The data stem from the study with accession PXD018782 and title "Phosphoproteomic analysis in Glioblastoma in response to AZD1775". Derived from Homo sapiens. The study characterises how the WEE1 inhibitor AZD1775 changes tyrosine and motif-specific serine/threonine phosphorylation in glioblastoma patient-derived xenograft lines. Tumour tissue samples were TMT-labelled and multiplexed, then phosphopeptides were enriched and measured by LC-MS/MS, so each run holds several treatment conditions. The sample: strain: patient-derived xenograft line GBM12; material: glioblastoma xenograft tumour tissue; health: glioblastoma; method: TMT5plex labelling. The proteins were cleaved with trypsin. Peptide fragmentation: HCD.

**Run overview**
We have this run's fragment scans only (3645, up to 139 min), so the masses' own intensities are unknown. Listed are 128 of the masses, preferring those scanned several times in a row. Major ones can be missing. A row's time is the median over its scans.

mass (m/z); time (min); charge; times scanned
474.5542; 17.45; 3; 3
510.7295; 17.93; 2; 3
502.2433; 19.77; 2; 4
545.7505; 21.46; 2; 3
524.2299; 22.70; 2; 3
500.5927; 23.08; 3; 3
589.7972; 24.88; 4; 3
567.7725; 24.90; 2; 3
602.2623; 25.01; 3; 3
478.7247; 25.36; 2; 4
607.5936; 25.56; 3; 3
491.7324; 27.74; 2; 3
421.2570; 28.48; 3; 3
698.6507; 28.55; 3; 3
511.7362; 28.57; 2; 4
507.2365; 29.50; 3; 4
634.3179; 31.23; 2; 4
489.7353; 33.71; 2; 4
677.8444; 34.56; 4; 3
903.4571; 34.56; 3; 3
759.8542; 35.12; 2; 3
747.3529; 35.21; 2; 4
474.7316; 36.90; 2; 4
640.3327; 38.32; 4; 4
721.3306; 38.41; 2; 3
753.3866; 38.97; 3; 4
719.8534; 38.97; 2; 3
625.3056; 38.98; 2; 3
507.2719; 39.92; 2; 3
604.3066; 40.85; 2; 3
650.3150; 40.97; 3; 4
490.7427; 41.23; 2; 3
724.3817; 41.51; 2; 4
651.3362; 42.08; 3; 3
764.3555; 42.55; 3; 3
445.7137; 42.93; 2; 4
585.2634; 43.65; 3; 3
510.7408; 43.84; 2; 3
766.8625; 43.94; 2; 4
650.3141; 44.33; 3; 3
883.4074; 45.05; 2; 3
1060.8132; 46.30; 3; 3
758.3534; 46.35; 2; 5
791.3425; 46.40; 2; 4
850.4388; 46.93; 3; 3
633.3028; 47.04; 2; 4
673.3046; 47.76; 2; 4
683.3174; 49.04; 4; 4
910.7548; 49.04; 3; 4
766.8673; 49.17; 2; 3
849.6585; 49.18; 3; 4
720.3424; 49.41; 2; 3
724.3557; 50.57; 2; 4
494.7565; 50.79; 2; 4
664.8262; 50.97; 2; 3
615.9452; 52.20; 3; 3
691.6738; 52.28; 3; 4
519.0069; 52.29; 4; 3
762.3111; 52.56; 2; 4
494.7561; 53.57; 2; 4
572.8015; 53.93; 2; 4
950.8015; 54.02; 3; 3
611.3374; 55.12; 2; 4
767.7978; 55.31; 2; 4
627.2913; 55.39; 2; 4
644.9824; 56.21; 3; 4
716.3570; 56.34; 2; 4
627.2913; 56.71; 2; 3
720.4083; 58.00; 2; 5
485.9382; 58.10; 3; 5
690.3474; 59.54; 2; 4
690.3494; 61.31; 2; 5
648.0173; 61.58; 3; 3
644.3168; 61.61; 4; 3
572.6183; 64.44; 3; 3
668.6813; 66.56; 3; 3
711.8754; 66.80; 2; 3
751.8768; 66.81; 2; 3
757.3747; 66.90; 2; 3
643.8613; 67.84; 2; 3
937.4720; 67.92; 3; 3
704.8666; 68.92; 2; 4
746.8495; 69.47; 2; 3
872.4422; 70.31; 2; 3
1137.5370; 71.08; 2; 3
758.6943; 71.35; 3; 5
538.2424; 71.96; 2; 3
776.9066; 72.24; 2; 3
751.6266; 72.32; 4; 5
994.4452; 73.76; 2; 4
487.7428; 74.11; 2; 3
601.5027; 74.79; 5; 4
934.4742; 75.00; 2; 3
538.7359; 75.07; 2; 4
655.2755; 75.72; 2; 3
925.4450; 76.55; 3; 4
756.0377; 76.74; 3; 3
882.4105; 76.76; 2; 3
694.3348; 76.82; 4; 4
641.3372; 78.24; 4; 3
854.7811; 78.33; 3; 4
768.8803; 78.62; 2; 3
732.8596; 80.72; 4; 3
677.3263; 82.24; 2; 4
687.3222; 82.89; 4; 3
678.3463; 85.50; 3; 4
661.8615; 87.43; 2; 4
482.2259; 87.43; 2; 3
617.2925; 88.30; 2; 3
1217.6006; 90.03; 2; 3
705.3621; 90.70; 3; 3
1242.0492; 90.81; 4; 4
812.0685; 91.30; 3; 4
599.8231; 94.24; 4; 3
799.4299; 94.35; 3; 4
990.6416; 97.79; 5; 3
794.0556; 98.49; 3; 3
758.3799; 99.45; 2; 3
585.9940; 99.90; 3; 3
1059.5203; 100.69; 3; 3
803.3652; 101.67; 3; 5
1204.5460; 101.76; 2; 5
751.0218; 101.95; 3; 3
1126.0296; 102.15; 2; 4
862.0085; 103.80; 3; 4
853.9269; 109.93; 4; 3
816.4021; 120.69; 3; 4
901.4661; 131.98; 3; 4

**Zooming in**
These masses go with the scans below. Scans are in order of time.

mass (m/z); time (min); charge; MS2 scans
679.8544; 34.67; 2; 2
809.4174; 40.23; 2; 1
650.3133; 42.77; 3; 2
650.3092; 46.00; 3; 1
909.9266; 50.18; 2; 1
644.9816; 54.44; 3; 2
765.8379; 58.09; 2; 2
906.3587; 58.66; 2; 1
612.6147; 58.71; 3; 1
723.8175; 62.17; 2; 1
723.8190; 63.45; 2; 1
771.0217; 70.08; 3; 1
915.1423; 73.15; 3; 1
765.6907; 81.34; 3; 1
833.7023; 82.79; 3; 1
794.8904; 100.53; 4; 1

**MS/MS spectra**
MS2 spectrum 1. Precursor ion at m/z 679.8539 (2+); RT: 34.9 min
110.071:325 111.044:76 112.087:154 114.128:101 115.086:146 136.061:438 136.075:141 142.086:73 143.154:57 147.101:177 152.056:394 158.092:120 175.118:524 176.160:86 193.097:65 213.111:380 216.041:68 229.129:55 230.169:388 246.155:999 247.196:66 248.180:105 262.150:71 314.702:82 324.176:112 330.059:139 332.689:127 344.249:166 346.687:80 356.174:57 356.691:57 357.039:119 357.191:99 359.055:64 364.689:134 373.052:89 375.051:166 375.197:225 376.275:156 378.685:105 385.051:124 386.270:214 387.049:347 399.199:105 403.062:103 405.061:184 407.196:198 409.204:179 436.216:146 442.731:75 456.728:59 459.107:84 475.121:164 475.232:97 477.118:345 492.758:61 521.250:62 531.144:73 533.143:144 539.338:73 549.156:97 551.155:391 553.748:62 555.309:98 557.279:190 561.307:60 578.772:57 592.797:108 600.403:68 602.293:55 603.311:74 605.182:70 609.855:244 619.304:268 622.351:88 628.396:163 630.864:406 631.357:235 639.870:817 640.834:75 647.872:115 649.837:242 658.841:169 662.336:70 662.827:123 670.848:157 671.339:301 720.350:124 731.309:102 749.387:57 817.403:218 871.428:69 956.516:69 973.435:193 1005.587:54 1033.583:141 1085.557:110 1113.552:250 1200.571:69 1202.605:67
Assignment: (+229.16)-RIEY(+79.97)IEAR
Reliability: almost certain
Next best: none in contention
Fragment ions:
- imm. R-NH3, 112.087
- imm. Y, 136.075
- y(1)-NH3, 158.092
- y(1), 175.118
- imm. Y(ph), 216.041
- y(2)-NH3, 229.129
- tag ion, 230.169
- y(2), 246.155
- y(3)-H2O, 357.191
- y(3), 375.197
- b(1), 386.270
- b(4)++, 436.216
- b(5)++, 492.758
- b(6)++, 557.279
- b(7)++, 592.797
- a(3), 600.403
- b(3), 628.396
- prec-H3PO4++, 630.864
- prec-H2O++, 670.848
- prec-NH3++, 671.339
- y(5), 731.309
- b(4), 871.428
- y(7), 973.435
- a(6), 1085.557
- b(6), 1113.552

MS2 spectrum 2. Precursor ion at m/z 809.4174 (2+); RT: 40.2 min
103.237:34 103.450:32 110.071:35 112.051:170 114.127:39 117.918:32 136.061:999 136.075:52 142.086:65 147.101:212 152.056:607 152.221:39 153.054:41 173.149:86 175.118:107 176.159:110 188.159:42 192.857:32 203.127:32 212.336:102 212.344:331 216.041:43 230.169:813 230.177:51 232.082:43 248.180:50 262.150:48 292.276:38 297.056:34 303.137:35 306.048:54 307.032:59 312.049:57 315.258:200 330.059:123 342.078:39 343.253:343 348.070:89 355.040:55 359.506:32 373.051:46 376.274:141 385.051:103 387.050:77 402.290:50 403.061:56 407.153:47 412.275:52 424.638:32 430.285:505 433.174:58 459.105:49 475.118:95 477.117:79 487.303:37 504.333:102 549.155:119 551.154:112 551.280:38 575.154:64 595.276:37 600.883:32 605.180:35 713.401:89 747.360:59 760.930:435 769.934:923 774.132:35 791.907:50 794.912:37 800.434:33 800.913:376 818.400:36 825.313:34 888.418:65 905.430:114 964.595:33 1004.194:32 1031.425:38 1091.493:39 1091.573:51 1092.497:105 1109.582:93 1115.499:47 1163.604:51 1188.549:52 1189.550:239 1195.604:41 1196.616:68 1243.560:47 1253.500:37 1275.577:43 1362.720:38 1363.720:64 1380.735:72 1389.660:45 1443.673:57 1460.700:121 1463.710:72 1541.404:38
Assignment: (+229.16)-LSPGESAY(+79.97)QK(+229.16)
Reliability: almost certain
Next best: none in contention
Fragment ions:
- imm. Y, 136.075
- imm. Y(ph), 216.041
- tag ion, 230.169
- a(1), 315.258
- b(1), 343.253
- y(1), 376.274
- a(2), 402.290
- b(2)-H2O, 412.275
- b(2), 430.285
- y(2)-NH3, 487.303
- y(2), 504.333
- b(5), 713.401
- y(3), 747.360
- b(6), 800.434
- y(4), 818.400
- y(5), 905.430
- y(7), 1091.493
- y(8), 1188.549
- y(9), 1275.577

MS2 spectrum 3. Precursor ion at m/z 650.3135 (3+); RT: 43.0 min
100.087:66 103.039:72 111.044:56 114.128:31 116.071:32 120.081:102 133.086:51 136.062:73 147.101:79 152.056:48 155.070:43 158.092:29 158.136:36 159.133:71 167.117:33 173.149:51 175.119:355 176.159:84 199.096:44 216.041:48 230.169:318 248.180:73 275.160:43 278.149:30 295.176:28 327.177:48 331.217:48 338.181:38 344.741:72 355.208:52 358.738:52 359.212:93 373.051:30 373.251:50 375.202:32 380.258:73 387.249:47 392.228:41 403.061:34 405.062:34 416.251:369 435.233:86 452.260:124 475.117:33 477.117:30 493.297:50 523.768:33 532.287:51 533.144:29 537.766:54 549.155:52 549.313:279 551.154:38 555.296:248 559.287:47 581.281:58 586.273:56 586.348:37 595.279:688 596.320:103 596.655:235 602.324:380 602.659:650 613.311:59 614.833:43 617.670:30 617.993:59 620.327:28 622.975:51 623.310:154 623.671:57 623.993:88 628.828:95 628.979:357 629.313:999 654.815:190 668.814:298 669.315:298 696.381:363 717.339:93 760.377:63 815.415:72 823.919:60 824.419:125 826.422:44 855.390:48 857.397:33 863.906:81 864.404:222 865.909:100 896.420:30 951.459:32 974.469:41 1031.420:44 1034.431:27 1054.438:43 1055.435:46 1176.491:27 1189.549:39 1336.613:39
Assignment: (+229.16)-EK(+229.16)DY(+79.97)DFPPPM(+15.99)R
Reliability: almost certain
Next best: none in contention
Fragment ions:
- imm. F, 120.081
- y(1)-NH3, 158.092
- y(1), 175.119
- imm. Y(ph), 216.041
- tag ion, 230.169
- a(1), 331.217
- y(3)-CH4SO, 355.208
- b(2)++, 358.738
- b(1), 359.212
- b(3)++, 416.251
- y(4)-CH4SO, 452.260
- b(4)++, 537.766
- y(5)-CH4SO, 549.313
- b(5)-H2O++, 586.273
- b(5)++, 595.279
- y(5), 613.311
- prec-CH4SO+++, 628.979
- b(6)++, 668.814
- b(6)++ isotope, 669.315
- y(6)-CH4SO, 696.381
- b(7)++, 717.339
- y(6), 760.377
- y(7)-H2O, 857.397
- y(8)-CH4SO, 1054.438
- y(8)-CH4SO isotope, 1055.435
- b(5), 1189.549
- b(6), 1336.613

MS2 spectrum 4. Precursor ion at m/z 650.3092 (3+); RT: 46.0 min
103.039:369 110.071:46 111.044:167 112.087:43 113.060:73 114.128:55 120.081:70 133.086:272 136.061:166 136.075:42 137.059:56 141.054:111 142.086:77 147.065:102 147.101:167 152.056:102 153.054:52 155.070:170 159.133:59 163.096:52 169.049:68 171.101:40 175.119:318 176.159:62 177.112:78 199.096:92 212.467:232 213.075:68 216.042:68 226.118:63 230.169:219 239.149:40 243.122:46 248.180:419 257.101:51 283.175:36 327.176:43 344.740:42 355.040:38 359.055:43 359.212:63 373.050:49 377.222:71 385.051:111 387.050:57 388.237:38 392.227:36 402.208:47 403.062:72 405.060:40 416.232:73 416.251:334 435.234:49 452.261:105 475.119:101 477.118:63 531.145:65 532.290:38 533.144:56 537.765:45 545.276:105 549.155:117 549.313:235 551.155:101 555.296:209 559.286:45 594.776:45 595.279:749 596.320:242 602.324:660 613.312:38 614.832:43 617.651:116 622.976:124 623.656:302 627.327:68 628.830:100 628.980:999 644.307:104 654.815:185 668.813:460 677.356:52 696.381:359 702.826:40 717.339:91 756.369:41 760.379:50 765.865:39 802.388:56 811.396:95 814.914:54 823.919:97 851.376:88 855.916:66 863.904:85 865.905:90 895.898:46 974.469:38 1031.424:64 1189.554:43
Same precursor as scan 3, but 3 min later. The peaks in common include scan 3's b(4)++, b(5), b(5)++, b(6)++, b(7)++, y(1), y(5) and y(6).
Assignment: (+229.16)-EK(+229.16)DY(+79.97)DFPPPM(+15.99)R
Reliability: highly likely
Next best: none in contention
Fragment ions:
- imm. R-NH3, 112.087
- imm. F, 120.081
- imm. Y, 136.075
- y(1), 175.119
- imm. Y(ph), 216.042
- tag ion, 230.169
- b(1), 359.212
- b(3)++, 416.251
- y(4)-CH4SO, 452.261
- b(4)++, 537.765
- y(5)-CH4SO, 549.313
- b(5)++, 595.279
- y(5), 613.312
- prec-H3PO4+++, 617.651
- prec-CH4SO+++, 628.980
- prec-H2O+++, 644.307
- b(6)++, 668.813
- y(6)-CH4SO, 696.381
- b(7)++, 717.339
- y(6), 760.379
- b(8)++, 765.865
- b(5), 1189.554

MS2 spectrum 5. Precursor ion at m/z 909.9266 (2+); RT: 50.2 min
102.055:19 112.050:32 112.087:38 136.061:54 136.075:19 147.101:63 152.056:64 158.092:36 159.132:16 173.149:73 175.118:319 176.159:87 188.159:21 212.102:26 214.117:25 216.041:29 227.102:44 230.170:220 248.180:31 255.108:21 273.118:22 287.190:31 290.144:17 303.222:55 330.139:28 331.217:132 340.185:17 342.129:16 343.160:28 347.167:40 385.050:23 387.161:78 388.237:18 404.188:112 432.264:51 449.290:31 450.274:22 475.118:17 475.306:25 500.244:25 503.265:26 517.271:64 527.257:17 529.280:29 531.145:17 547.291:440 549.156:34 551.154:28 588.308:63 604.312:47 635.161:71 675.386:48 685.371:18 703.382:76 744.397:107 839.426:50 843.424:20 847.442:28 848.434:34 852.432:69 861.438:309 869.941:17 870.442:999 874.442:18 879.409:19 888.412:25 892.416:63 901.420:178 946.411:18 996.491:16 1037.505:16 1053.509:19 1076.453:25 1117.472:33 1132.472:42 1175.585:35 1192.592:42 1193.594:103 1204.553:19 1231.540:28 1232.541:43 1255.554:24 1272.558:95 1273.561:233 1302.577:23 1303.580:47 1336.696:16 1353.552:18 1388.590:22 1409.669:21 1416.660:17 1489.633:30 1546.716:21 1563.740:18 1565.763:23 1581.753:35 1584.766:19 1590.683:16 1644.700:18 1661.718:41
Assignment: (+229.16)-TTDGVY(+79.97)EGVAIGGDR
Reliability: almost certain
Next best: none in contention
Fragment ions:
- imm. E, 102.055
- imm. R-NH3, 112.087
- imm. Y, 136.075
- y(1)-NH3, 158.092
- y(1), 175.118
- imm. Y(ph), 216.041
- tag ion, 230.170
- y(2)-NH3, 273.118
- y(2), 290.144
- a(1), 303.222
- y(3)-NH3, 330.139
- b(1), 331.217
- int IGGD, 343.160
- y(3), 347.167
- y(4)-NH3, 387.161
- y(4), 404.188
- b(2), 432.264
- y(5)-NH3, 500.244
- y(5), 517.271
- b(3)-H2O, 529.280
- b(3), 547.291
- y(6), 588.308
- b(4), 604.312
- a(5), 675.386
- b(5)-H2O, 685.371
- b(5), 703.382
- y(8), 744.397
- prec-NH3++, 901.420
- b(6), 946.411
- b(8), 1132.472
- b(9), 1231.540
- y(12), 1272.558
- b(10), 1302.577

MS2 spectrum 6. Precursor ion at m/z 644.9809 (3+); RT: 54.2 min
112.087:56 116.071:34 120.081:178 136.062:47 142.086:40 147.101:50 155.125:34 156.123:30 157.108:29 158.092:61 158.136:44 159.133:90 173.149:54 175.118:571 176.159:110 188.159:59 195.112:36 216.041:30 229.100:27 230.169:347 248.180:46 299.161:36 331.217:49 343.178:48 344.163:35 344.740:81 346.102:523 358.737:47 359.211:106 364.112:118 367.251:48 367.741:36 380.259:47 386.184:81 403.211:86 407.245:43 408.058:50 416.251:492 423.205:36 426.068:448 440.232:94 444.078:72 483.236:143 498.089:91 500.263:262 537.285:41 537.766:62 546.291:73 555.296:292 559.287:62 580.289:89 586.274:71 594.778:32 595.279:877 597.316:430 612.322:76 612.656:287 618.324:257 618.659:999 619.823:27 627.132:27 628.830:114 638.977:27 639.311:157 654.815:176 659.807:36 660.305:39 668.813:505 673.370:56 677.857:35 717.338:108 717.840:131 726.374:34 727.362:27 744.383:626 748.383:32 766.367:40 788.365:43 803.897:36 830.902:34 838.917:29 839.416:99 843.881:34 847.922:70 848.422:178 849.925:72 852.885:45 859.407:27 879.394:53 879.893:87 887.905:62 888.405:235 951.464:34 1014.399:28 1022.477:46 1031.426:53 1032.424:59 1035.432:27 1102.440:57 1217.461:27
Relative to scan 4, the neutral mass is about 15.98 Da lighter. The peaks in common include that scan's b(1), b(3)++, b(4)++, b(5)++, b(6)++, b(7)++ and y(1). Shifted by that mass: scan 4's y(5) to 597.316, y(6) to 744.383.
Assignment: (+229.16)-EK(+229.16)DY(+79.97)DFPPPMR
Reliability: almost certain
Next best: none in contention
Fragment ions:
- imm. R-NH3, 112.087
- imm. F, 120.081
- y(1)-H2O, 157.108
- y(1)-NH3, 158.092
- y(1), 175.118
- int PP, 195.112
- imm. Y(ph), 216.041
- int PM, 229.100
- tag ion, 230.169
- y(5)++, 299.161
- a(1), 331.217
- b(2)++, 358.737
- b(1), 359.211
- y(3)-NH3, 386.184
- y(3), 403.211
- b(3)-H2O++, 407.245
- b(3)++, 416.251
- int PPPM, 423.205
- y(4)-NH3, 483.236
- y(4), 500.263
- b(4)++, 537.766
- y(5)-NH3, 580.289
- b(5)-H2O++, 586.274
- b(5)++, 595.279
- y(5), 597.316
- prec-H3PO4+++, 612.322
- prec-H2O+++, 638.977
- b(6)-H2O++, 659.807
- b(6)-NH3++, 660.305
- b(6)++, 668.813
- b(7)++, 717.338
- b(7)++ isotope, 717.840
- y(6)-NH3, 727.362
- y(6), 744.383
- y(7), 859.407
- y(8), 1102.440
- y(9), 1217.461

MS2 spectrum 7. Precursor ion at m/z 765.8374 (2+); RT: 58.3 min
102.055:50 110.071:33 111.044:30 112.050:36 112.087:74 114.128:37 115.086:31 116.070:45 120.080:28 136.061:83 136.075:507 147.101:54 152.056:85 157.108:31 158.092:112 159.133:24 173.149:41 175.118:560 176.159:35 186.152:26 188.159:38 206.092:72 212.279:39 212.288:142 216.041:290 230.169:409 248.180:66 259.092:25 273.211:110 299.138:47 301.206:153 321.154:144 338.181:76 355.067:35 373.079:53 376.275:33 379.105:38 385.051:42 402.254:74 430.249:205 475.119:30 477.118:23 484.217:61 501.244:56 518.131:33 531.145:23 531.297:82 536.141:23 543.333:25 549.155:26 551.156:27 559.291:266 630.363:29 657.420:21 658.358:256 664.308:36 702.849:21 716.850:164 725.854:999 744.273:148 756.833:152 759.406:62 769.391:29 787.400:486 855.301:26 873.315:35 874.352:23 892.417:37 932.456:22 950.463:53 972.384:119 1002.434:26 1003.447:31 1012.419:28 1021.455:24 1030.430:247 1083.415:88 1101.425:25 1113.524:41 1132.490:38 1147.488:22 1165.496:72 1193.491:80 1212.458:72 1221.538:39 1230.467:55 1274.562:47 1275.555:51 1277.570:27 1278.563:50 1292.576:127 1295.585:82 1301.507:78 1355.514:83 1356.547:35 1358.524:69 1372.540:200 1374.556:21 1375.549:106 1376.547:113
Assignment: (+229.16)-AEEVEY(+79.97)YYR
Reliability: almost certain
Next best: none in contention
Fragment ions:
- imm. E, 102.055
- imm. R-NH3, 112.087
- imm. Y, 136.075
- y(1)-H2O, 157.108
- y(1)-NH3, 158.092
- y(1), 175.118
- imm. Y(ph), 216.041
- tag ion, 230.169
- int EE, 259.092
- a(1), 273.211
- b(1), 301.206
- y(2)-NH3, 321.154
- y(2), 338.181
- int EY(+79.97)-H2O, 355.067
- int EY(+79.97), 373.079
- a(2), 402.254
- b(2), 430.249
- y(3)-NH3, 484.217
- y(3), 501.244
- int EY(+79.97)Y-H2O, 518.131
- a(3), 531.297
- int EY(+79.97)Y, 536.141
- b(3), 559.291
- a(4), 630.363
- b(4), 658.358
- prec-H3PO4++, 716.850
- y(4), 744.273
- prec-H2O++, 756.833
- a(5), 759.406
- b(5)-H2O, 769.391
- b(5), 787.400
- y(5)-H2O, 855.301
- y(5), 873.315
- y(6), 972.384
- a(6), 1002.434
- b(6)-H2O, 1012.419
- b(6), 1030.430
- y(7)-H2O, 1083.415
- y(7), 1101.425
- a(7), 1165.496
- b(7), 1193.491
- y(8)-H2O, 1212.458
- y(8), 1230.467
- b(8), 1356.547

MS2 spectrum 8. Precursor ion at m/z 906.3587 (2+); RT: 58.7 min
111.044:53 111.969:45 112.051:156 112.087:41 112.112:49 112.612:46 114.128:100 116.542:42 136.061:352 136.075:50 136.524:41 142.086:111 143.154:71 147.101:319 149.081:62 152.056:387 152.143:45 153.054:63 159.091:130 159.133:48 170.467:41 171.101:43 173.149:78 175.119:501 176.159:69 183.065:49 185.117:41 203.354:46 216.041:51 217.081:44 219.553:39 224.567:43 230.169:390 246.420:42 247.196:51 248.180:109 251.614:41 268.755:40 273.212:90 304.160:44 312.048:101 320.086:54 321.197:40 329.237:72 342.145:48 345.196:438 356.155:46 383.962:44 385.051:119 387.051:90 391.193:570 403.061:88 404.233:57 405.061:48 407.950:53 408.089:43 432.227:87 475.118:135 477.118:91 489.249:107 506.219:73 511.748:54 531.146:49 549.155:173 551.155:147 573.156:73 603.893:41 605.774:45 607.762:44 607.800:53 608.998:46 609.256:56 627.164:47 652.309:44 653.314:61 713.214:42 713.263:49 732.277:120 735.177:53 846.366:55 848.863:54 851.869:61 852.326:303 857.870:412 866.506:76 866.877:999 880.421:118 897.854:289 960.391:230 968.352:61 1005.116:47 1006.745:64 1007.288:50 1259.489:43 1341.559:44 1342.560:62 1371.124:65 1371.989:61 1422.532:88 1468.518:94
Assignment: (+229.16)-DSGY(+79.97)IDC(+57.02)WDSER
Reliability: almost certain
Next best: none in contention
Fragment ions:
- imm. R-NH3, 112.087
- imm. Y, 136.075
- imm. W, 159.091
- y(1), 175.119
- imm. Y(ph), 216.041
- tag ion, 230.169
- y(2), 304.160
- b(1), 345.196
- y(3), 391.193
- a(2), 404.233
- b(2), 432.227
- b(3), 489.249
- y(4), 506.219
- b(4), 732.277
- y(6), 852.326
- b(6), 960.391

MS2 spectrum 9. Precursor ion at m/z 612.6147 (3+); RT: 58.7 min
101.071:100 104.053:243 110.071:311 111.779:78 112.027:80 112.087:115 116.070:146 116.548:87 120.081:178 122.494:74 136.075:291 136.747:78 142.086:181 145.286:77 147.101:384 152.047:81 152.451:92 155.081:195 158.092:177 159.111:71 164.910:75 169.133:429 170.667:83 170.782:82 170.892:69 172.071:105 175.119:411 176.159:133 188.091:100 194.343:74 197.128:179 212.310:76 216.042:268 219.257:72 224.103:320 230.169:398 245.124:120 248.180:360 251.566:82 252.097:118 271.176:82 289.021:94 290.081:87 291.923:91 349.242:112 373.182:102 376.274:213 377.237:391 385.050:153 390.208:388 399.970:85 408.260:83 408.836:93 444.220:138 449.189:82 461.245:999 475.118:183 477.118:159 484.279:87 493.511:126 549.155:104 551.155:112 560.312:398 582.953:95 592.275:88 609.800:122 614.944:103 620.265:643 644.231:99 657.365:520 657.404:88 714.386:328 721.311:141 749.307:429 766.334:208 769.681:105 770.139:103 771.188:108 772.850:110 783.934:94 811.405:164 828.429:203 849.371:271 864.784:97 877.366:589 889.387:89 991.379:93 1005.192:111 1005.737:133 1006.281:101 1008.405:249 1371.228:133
Assignment: (+229.16)-FY(+79.97)EQMNGPVAGASR
Reliability: almost certain
Next best: none in contention
Fragment ions:
- imm. Q, 101.071
- imm. M, 104.053
- imm. R-NH3, 112.087
- imm. F, 120.081
- imm. Y, 136.075
- int GP, 155.081
- y(1)-NH3, 158.092
- int PV-CO, 169.133
- int NG, 172.071
- y(1), 175.119
- int PV, 197.128
- imm. Y(ph), 216.042
- tag ion, 230.169
- y(2)-NH3, 245.124
- a(1), 349.242
- y(4)-NH3, 373.182
- b(1), 377.237
- y(4), 390.208
- y(5)-NH3, 444.220
- y(5), 461.245
- y(6), 560.312
- a(2), 592.275
- b(2), 620.265
- y(7), 657.365
- y(8), 714.386
- a(3), 721.311
- b(3), 749.307
- y(9)-NH3, 811.405
- y(9), 828.429
- a(4), 849.371
- b(4), 877.366
- b(5)-NH3, 991.379
- b(5), 1008.405

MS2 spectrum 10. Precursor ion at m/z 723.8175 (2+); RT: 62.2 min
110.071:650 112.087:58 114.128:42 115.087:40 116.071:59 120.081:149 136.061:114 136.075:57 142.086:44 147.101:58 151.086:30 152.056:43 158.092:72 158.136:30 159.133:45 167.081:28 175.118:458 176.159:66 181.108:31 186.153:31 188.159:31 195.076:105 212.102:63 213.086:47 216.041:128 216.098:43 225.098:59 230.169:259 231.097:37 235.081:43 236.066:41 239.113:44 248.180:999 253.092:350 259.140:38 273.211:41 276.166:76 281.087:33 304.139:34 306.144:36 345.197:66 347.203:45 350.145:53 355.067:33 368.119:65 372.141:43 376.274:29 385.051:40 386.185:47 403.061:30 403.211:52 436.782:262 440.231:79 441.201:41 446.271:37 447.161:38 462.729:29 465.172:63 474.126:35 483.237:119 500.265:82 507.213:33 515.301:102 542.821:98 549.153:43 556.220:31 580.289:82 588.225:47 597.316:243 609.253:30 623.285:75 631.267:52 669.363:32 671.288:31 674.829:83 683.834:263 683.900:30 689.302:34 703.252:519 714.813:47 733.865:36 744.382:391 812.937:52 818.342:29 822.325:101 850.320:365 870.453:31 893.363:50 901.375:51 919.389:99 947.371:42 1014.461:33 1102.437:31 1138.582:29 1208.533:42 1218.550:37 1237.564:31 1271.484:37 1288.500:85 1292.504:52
Against scan 6, the neutral mass is about 486.30 Da lighter. Shared peaks include that scan's y(1), y(3), y(4), y(5), y(6) and y(8).
Assignment: (+229.16)-DY(+79.97)DFPPPMR
Reliability: almost certain
Next best: none in contention
Fragment ions:
- imm. R-NH3, 112.087
- imm. F, 120.081
- imm. Y, 136.075
- y(1)-NH3, 158.092
- y(1), 175.118
- imm. Y(ph), 216.041
- tag ion, 230.169
- b(1), 345.197
- y(3)-NH3, 386.185
- y(3), 403.211
- y(4)-NH3, 483.237
- y(4), 500.265
- y(5)-NH3, 580.289
- b(2), 588.225
- y(5), 597.316
- prec-H3PO4++, 674.829
- b(3), 703.252
- prec-H2O++, 714.813
- y(6), 744.382
- a(4), 822.325
- b(4), 850.320
- b(5), 947.371
- y(8), 1102.437

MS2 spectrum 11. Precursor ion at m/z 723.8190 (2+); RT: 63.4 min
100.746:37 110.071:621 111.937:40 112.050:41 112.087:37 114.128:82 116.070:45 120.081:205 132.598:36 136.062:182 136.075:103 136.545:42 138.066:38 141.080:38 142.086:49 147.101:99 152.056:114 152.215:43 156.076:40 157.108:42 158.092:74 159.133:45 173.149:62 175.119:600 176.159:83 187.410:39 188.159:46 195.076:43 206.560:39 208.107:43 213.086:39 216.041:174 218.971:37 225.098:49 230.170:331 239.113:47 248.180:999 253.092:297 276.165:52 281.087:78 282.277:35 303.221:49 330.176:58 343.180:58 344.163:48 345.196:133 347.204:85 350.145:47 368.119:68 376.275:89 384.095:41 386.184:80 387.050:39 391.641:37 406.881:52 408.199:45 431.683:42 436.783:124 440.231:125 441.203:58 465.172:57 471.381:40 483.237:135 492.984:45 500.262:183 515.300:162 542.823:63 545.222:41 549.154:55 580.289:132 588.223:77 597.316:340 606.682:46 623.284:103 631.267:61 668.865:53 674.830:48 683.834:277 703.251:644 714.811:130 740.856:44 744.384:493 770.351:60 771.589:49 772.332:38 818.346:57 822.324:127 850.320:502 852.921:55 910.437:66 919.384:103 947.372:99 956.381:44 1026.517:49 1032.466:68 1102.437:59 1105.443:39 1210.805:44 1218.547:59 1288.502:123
The same precursor as scan 10. Shared peaks include scan 10's b(3), b(4), b(5), y(1), y(4), y(5), y(6) and y(8).
Assignment: (+229.16)-DY(+79.97)DFPPPMR
Reliability: almost certain
Next best: none in contention
Fragment ions:
- imm. R-NH3, 112.087
- imm. F, 120.081
- imm. Y, 136.075
- y(1)-H2O, 157.108
- y(1)-NH3, 158.092
- y(1), 175.119
- imm. Y(ph), 216.041
- tag ion, 230.170
- b(1), 345.196
- y(3)-NH3, 386.184
- y(4)-NH3, 483.237
- y(4), 500.262
- y(5)-NH3, 580.289
- b(2), 588.223
- y(5), 597.316
- prec-H3PO4++, 674.830
- b(3), 703.251
- prec-H2O++, 714.811
- y(6), 744.384
- a(4), 822.324
- b(4), 850.320
- b(5), 947.372
- y(8), 1102.437

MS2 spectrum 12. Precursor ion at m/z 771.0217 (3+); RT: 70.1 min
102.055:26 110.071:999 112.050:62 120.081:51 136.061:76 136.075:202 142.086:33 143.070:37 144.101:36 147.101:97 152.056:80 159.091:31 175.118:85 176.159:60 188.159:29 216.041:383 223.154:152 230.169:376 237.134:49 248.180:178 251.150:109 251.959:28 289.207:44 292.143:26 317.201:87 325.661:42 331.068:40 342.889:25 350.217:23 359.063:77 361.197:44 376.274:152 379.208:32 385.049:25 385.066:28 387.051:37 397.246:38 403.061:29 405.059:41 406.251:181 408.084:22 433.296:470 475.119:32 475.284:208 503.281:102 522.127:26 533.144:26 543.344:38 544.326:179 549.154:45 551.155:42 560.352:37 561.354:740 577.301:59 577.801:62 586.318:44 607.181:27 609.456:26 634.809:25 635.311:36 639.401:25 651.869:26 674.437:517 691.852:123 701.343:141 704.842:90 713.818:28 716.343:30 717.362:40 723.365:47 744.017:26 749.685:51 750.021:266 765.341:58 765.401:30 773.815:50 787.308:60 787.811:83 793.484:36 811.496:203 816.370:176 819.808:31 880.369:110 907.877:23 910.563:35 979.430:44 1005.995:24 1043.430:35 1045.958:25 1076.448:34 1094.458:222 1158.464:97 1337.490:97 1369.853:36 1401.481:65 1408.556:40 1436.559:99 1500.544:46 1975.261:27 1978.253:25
Assignment: (+229.16)-SWM(+15.99)DDYDY(+79.97)VHLQGK(+229.16)
Reliability: almost certain
Next best: none in contention
Fragment ions:
- imm. H, 110.071
- imm. Y, 136.075
- imm. W, 159.091
- imm. Y(ph), 216.041
- int HL-CO, 223.154
- tag ion, 230.169
- int VH, 237.134
- int HL, 251.150
- a(1), 289.207
- b(1), 317.201
- int DY(+79.97)-CO, 331.068
- int VHL, 350.217
- int DY(+79.97), 359.063
- y(1), 376.274
- int HLQ, 379.208
- y(5)++, 406.251
- y(2), 433.296
- a(2), 475.284
- b(2), 503.281
- int YDY(+79.97), 522.127
- y(3)-H2O, 543.344
- y(3)-NH3, 544.326
- y(3), 561.354
- y(7)++, 577.301
- y(7)++ isotope, 577.801
- b(3)-CH4SO, 586.318
- y(8)++, 634.809
- y(8)++ isotope, 635.311
- y(4), 674.437
- b(4)-CH4SO, 701.343
- y(9)++, 716.343
- prec-CH4SO+++, 749.685
- b(4), 765.341
- y(5), 811.496
- b(5)-CH4SO, 816.370
- b(5), 880.369
- y(6), 910.563
- b(6)-CH4SO, 979.430
- b(6), 1043.430
- b(7)-CH4SO, 1094.458
- b(7), 1158.464
- b(8)-CH4SO, 1337.490
- b(8), 1401.481
- b(9)-CH4SO, 1436.559
- b(9), 1500.544

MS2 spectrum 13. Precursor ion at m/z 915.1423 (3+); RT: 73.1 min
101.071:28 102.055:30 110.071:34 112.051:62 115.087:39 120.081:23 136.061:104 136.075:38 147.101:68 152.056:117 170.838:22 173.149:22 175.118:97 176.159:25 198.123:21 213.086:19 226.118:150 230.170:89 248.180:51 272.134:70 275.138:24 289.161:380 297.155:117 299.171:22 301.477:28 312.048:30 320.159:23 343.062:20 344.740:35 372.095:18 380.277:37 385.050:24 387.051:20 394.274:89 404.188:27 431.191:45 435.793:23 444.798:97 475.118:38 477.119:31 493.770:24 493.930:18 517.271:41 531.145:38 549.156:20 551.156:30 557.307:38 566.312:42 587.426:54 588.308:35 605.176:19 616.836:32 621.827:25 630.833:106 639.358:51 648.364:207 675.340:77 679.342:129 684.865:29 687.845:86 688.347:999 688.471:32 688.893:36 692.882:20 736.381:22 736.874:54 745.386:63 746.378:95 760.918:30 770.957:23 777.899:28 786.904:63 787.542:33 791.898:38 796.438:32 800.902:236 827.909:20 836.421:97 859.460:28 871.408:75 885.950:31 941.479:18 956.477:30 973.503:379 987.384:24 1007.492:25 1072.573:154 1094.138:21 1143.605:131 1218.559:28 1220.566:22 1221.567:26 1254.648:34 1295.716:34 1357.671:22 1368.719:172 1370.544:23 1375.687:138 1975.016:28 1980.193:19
Assignment: (+229.16)-K(+229.16)TVTY(+79.97)EDPQAVGGLASALDNR
Reliability: almost certain
Next best: none in contention
Fragment ions:
- imm. Q, 101.071
- imm. E, 102.055
- imm. Y, 136.075
- y(1), 175.118
- int PQ-CO, 198.123
- int DP, 213.086
- int PQ, 226.118
- tag ion, 230.170
- y(2)-NH3, 272.134
- y(2), 289.161
- int PQA, 297.155
- int QAV, 299.171
- b(2)++, 344.740
- b(3)++, 394.274
- y(3), 404.188
- b(4)-H2O++, 435.793
- b(4)++, 444.798
- y(4), 517.271
- b(5)-H2O++, 557.307
- b(5)++, 566.312
- b(1), 587.426
- y(5), 588.308
- b(6)-H2O++, 621.827
- b(6)++, 630.833
- y(6), 675.340
- b(7)-H2O++, 679.342
- y(14)++, 684.865
- b(7)++, 688.347
- b(2), 688.471
- b(8)++, 736.874
- y(7), 746.378
- b(3), 787.542
- b(9)-H2O++, 791.898
- b(9)++, 800.902
- b(10)-NH3++, 827.909
- b(10)++, 836.421
- y(8), 859.460
- b(11)++, 885.950
- y(10)-NH3, 956.477
- y(10), 973.503
- y(11), 1072.573
- y(12), 1143.605
- y(13)-NH3, 1254.648
- b(7)-H2O, 1357.671
- y(14), 1368.719
- b(7), 1375.687

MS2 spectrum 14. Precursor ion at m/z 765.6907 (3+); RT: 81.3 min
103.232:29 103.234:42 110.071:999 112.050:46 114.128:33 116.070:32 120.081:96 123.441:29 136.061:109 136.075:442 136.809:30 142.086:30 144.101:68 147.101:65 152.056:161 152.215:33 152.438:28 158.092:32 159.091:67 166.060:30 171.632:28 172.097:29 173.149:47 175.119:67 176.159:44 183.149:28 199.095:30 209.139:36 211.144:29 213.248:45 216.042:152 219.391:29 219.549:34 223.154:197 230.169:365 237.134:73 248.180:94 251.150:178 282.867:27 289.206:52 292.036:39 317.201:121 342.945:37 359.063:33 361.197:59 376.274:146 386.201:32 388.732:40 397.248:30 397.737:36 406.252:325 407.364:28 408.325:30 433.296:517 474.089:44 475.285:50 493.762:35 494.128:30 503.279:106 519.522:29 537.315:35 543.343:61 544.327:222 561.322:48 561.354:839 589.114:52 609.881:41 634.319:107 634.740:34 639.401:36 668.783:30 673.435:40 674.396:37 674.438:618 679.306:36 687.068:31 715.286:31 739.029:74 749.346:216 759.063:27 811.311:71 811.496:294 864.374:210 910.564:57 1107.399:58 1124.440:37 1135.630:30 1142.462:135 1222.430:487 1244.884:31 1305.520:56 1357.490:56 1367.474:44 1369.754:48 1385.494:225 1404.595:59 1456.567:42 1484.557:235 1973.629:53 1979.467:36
Relative to scan 12, this peptide measures about 15.99 Da lighter. The peaks in common include scan 12's b(2), y(1), y(2), y(3), y(4), y(5), y(5)++ and y(6). Shifted by that mass: that scan's b(4) to 749.346, b(5) to 864.374, b(8) to 1385.494, b(9) to 1484.557.
Assignment: (+229.16)-SWMDDY(+79.97)DYVHLQGK(+229.16)
Reliability: almost certain
Next best: none in contention
Fragment ions:
- imm. H, 110.071
- imm. Y, 136.075
- imm. W, 159.091
- int VH-CO, 209.139
- imm. Y(ph), 216.042
- int HL-CO, 223.154
- tag ion, 230.169
- int VH, 237.134
- int HL, 251.150
- a(1), 289.206
- b(1), 317.201
- int DY(+79.97), 359.063
- y(1), 376.274
- y(5)-NH3++, 397.737
- y(5)++, 406.252
- y(2), 433.296
- int DDY(+79.97), 474.089
- a(2), 475.285
- b(2), 503.279
- y(7)++, 537.315
- y(3)-H2O, 543.343
- y(3)-NH3, 544.327
- y(3), 561.354
- int DDY(+79.97)D, 589.114
- b(3), 634.319
- y(4), 674.438
- b(4), 749.346
- b(10)++, 811.311
- y(5), 811.496
- b(5), 864.374
- y(6), 910.564
- b(6), 1107.399
- b(7), 1222.430
- a(8), 1357.490
- b(8)-H2O, 1367.474
- b(8), 1385.494
- a(9), 1456.567
- b(9), 1484.557

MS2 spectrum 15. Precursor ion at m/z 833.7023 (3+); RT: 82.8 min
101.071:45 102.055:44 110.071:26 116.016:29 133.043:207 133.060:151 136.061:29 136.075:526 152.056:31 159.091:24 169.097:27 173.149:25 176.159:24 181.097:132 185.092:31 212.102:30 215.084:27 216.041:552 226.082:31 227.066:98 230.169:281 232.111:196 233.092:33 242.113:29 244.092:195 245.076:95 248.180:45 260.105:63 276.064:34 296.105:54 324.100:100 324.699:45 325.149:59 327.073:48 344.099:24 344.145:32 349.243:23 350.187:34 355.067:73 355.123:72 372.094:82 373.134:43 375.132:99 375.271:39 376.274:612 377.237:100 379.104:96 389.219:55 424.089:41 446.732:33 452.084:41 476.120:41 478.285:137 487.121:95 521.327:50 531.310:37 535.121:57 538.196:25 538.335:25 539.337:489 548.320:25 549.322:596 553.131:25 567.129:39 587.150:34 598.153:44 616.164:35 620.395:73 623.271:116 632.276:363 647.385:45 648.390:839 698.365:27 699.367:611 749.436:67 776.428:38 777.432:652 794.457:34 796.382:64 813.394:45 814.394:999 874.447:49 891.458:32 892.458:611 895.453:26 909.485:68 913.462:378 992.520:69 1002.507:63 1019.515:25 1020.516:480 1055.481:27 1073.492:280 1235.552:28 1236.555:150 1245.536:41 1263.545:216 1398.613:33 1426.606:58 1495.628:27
Assignment: (+229.16)-FTAVEDQY(+79.97)YC(+57.02)VDC(+57.02)YK(+229.16)
Reliability: almost certain
Next best: none in contention
Fragment ions:
- imm. Q, 101.071
- imm. E, 102.055
- imm. C(cam), 133.043
- imm. Y, 136.075
- imm. Y(ph), 216.041
- int ED-H2O, 227.066
- tag ion, 230.169
- int C(+57.02)V-CO, 232.111
- int DQ, 244.092
- int ED, 245.076
- int C(+57.02)V, 260.105
- int DC(+57.02), 276.064
- int YC(+57.02)-CO, 296.105
- int YC(+57.02), 324.100
- int QY(+79.97)-CO, 344.099
- int VED, 344.145
- a(1), 349.243
- y(3)++, 350.187
- int EDQ-H2O, 355.123
- int QY(+79.97), 372.094
- int EDQ, 373.134
- int C(+57.02)VD, 375.132
- y(1), 376.274
- b(1), 377.237
- b(2), 478.285
- int DQY(+79.97), 487.121
- a(3), 521.327
- b(3)-H2O, 531.310
- int YC(+57.02)VD, 538.196
- y(2), 539.337
- b(3), 549.322
- int Y(+79.97)YC(+57.02), 567.129
- int EDQY(+79.97), 616.164
- a(4), 620.395
- b(4), 648.390
- y(3), 699.367
- a(5), 749.436
- b(5), 777.432
- y(4)-H2O, 796.382
- y(4), 814.394
- b(6)-H2O, 874.447
- b(6), 892.458
- y(5)-H2O, 895.453
- y(5), 913.462
- a(7), 992.520
- b(7)-H2O, 1002.507
- b(7), 1020.516
- y(6)-H2O, 1055.481
- y(6), 1073.492
- a(8), 1235.552
- y(7), 1236.555
- b(8)-H2O, 1245.536
- b(8), 1263.545
- a(9), 1398.613
- b(9), 1426.606

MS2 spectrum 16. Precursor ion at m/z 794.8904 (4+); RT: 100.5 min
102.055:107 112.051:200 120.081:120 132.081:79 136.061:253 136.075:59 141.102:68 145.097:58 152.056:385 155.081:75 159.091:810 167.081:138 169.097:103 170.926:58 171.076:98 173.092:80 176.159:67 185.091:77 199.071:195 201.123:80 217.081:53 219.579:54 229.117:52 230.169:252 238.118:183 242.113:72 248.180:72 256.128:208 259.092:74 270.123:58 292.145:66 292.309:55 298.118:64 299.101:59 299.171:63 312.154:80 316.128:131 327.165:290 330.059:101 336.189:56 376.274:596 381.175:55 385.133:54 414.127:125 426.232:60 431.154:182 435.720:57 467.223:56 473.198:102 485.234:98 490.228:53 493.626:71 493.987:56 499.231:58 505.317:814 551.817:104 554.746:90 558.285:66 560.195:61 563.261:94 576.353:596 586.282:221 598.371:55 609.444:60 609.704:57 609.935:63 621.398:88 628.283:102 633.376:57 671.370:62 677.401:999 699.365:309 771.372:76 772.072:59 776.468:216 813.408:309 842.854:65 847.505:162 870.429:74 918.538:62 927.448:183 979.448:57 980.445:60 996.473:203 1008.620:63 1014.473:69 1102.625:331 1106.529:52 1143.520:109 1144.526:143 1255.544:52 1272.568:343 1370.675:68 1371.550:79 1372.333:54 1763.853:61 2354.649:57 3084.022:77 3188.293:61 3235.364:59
Assignment: (+229.16)-Y(+79.97)ILNGGSEEWEDLTSAPSAAVTAEK(+229.16)
Reliability: almost certain
Next best: none in contention
Fragment ions:
- imm. E, 102.055
- imm. Y, 136.075
- int AP-CO, 141.102
- int TA-CO, 145.097
- int TA-H2O, 155.081
- imm. W, 159.091
- int PS-H2O, 167.081
- int AP, 169.097
- int TA, 173.092
- int PS, 185.091
- int SE-H2O, 199.071
- int VT, 201.123
- int SE, 217.081
- int DL, 229.117
- tag ion, 230.169
- int SAP-H2O, 238.118
- int SAP, 256.128
- int EE, 259.092
- int EW-H2O, 298.118
- int EW, 316.128
- int APSA, 327.165
- y(1), 376.274
- int PSAAV, 426.232
- int WED, 431.154
- b(1), 473.198
- y(2), 505.317
- y(9)++, 551.817
- a(2), 558.285
- int EWED, 560.195
- y(3), 576.353
- b(2), 586.282
- a(3), 671.370
- y(4), 677.401
- b(3), 699.365
- y(5), 776.468
- b(4), 813.408
- y(6), 847.505
- b(5), 870.429
- y(7), 918.538
- b(6), 927.448
- b(7)-H2O, 996.473
- b(7), 1014.473
- y(9), 1102.625
- b(8), 1143.520
- b(8) isotope, 1144.526
- b(9)-NH3, 1255.544
- b(9), 1272.568

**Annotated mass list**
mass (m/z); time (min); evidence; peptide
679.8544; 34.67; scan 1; (+229.16)-RIEY(+79.97)IEAR
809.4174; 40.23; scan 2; (+229.16)-LSPGESAY(+79.97)QK(+229.16)
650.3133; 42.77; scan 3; (+229.16)-EK(+229.16)DY(+79.97)DFPPPM(+15.99)R
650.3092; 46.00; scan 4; (+229.16)-EK(+229.16)DY(+79.97)DFPPPM(+15.99)R
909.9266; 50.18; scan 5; (+229.16)-TTDGVY(+79.97)EGVAIGGDR
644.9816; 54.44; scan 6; (+229.16)-EK(+229.16)DY(+79.97)DFPPPMR
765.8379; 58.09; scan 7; (+229.16)-AEEVEY(+79.97)YYR
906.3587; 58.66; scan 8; (+229.16)-DSGY(+79.97)IDC(+57.02)WDSER
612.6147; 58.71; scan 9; (+229.16)-FY(+79.97)EQMNGPVAGASR
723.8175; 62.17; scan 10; (+229.16)-DY(+79.97)DFPPPMR
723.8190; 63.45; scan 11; (+229.16)-DY(+79.97)DFPPPMR
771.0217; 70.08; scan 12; (+229.16)-SWM(+15.99)DDYDY(+79.97)VHLQGK(+229.16)
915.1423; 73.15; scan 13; (+229.16)-K(+229.16)TVTY(+79.97)EDPQAVGGLASALDNR
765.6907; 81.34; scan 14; (+229.16)-SWMDDY(+79.97)DYVHLQGK(+229.16)
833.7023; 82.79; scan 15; (+229.16)-FTAVEDQY(+79.97)YC(+57.02)VDC(+57.02)YK(+229.16)
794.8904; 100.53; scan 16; (+229.16)-Y(+79.97)ILNGGSEEWEDLTSAPSAAVTAEK(+229.16)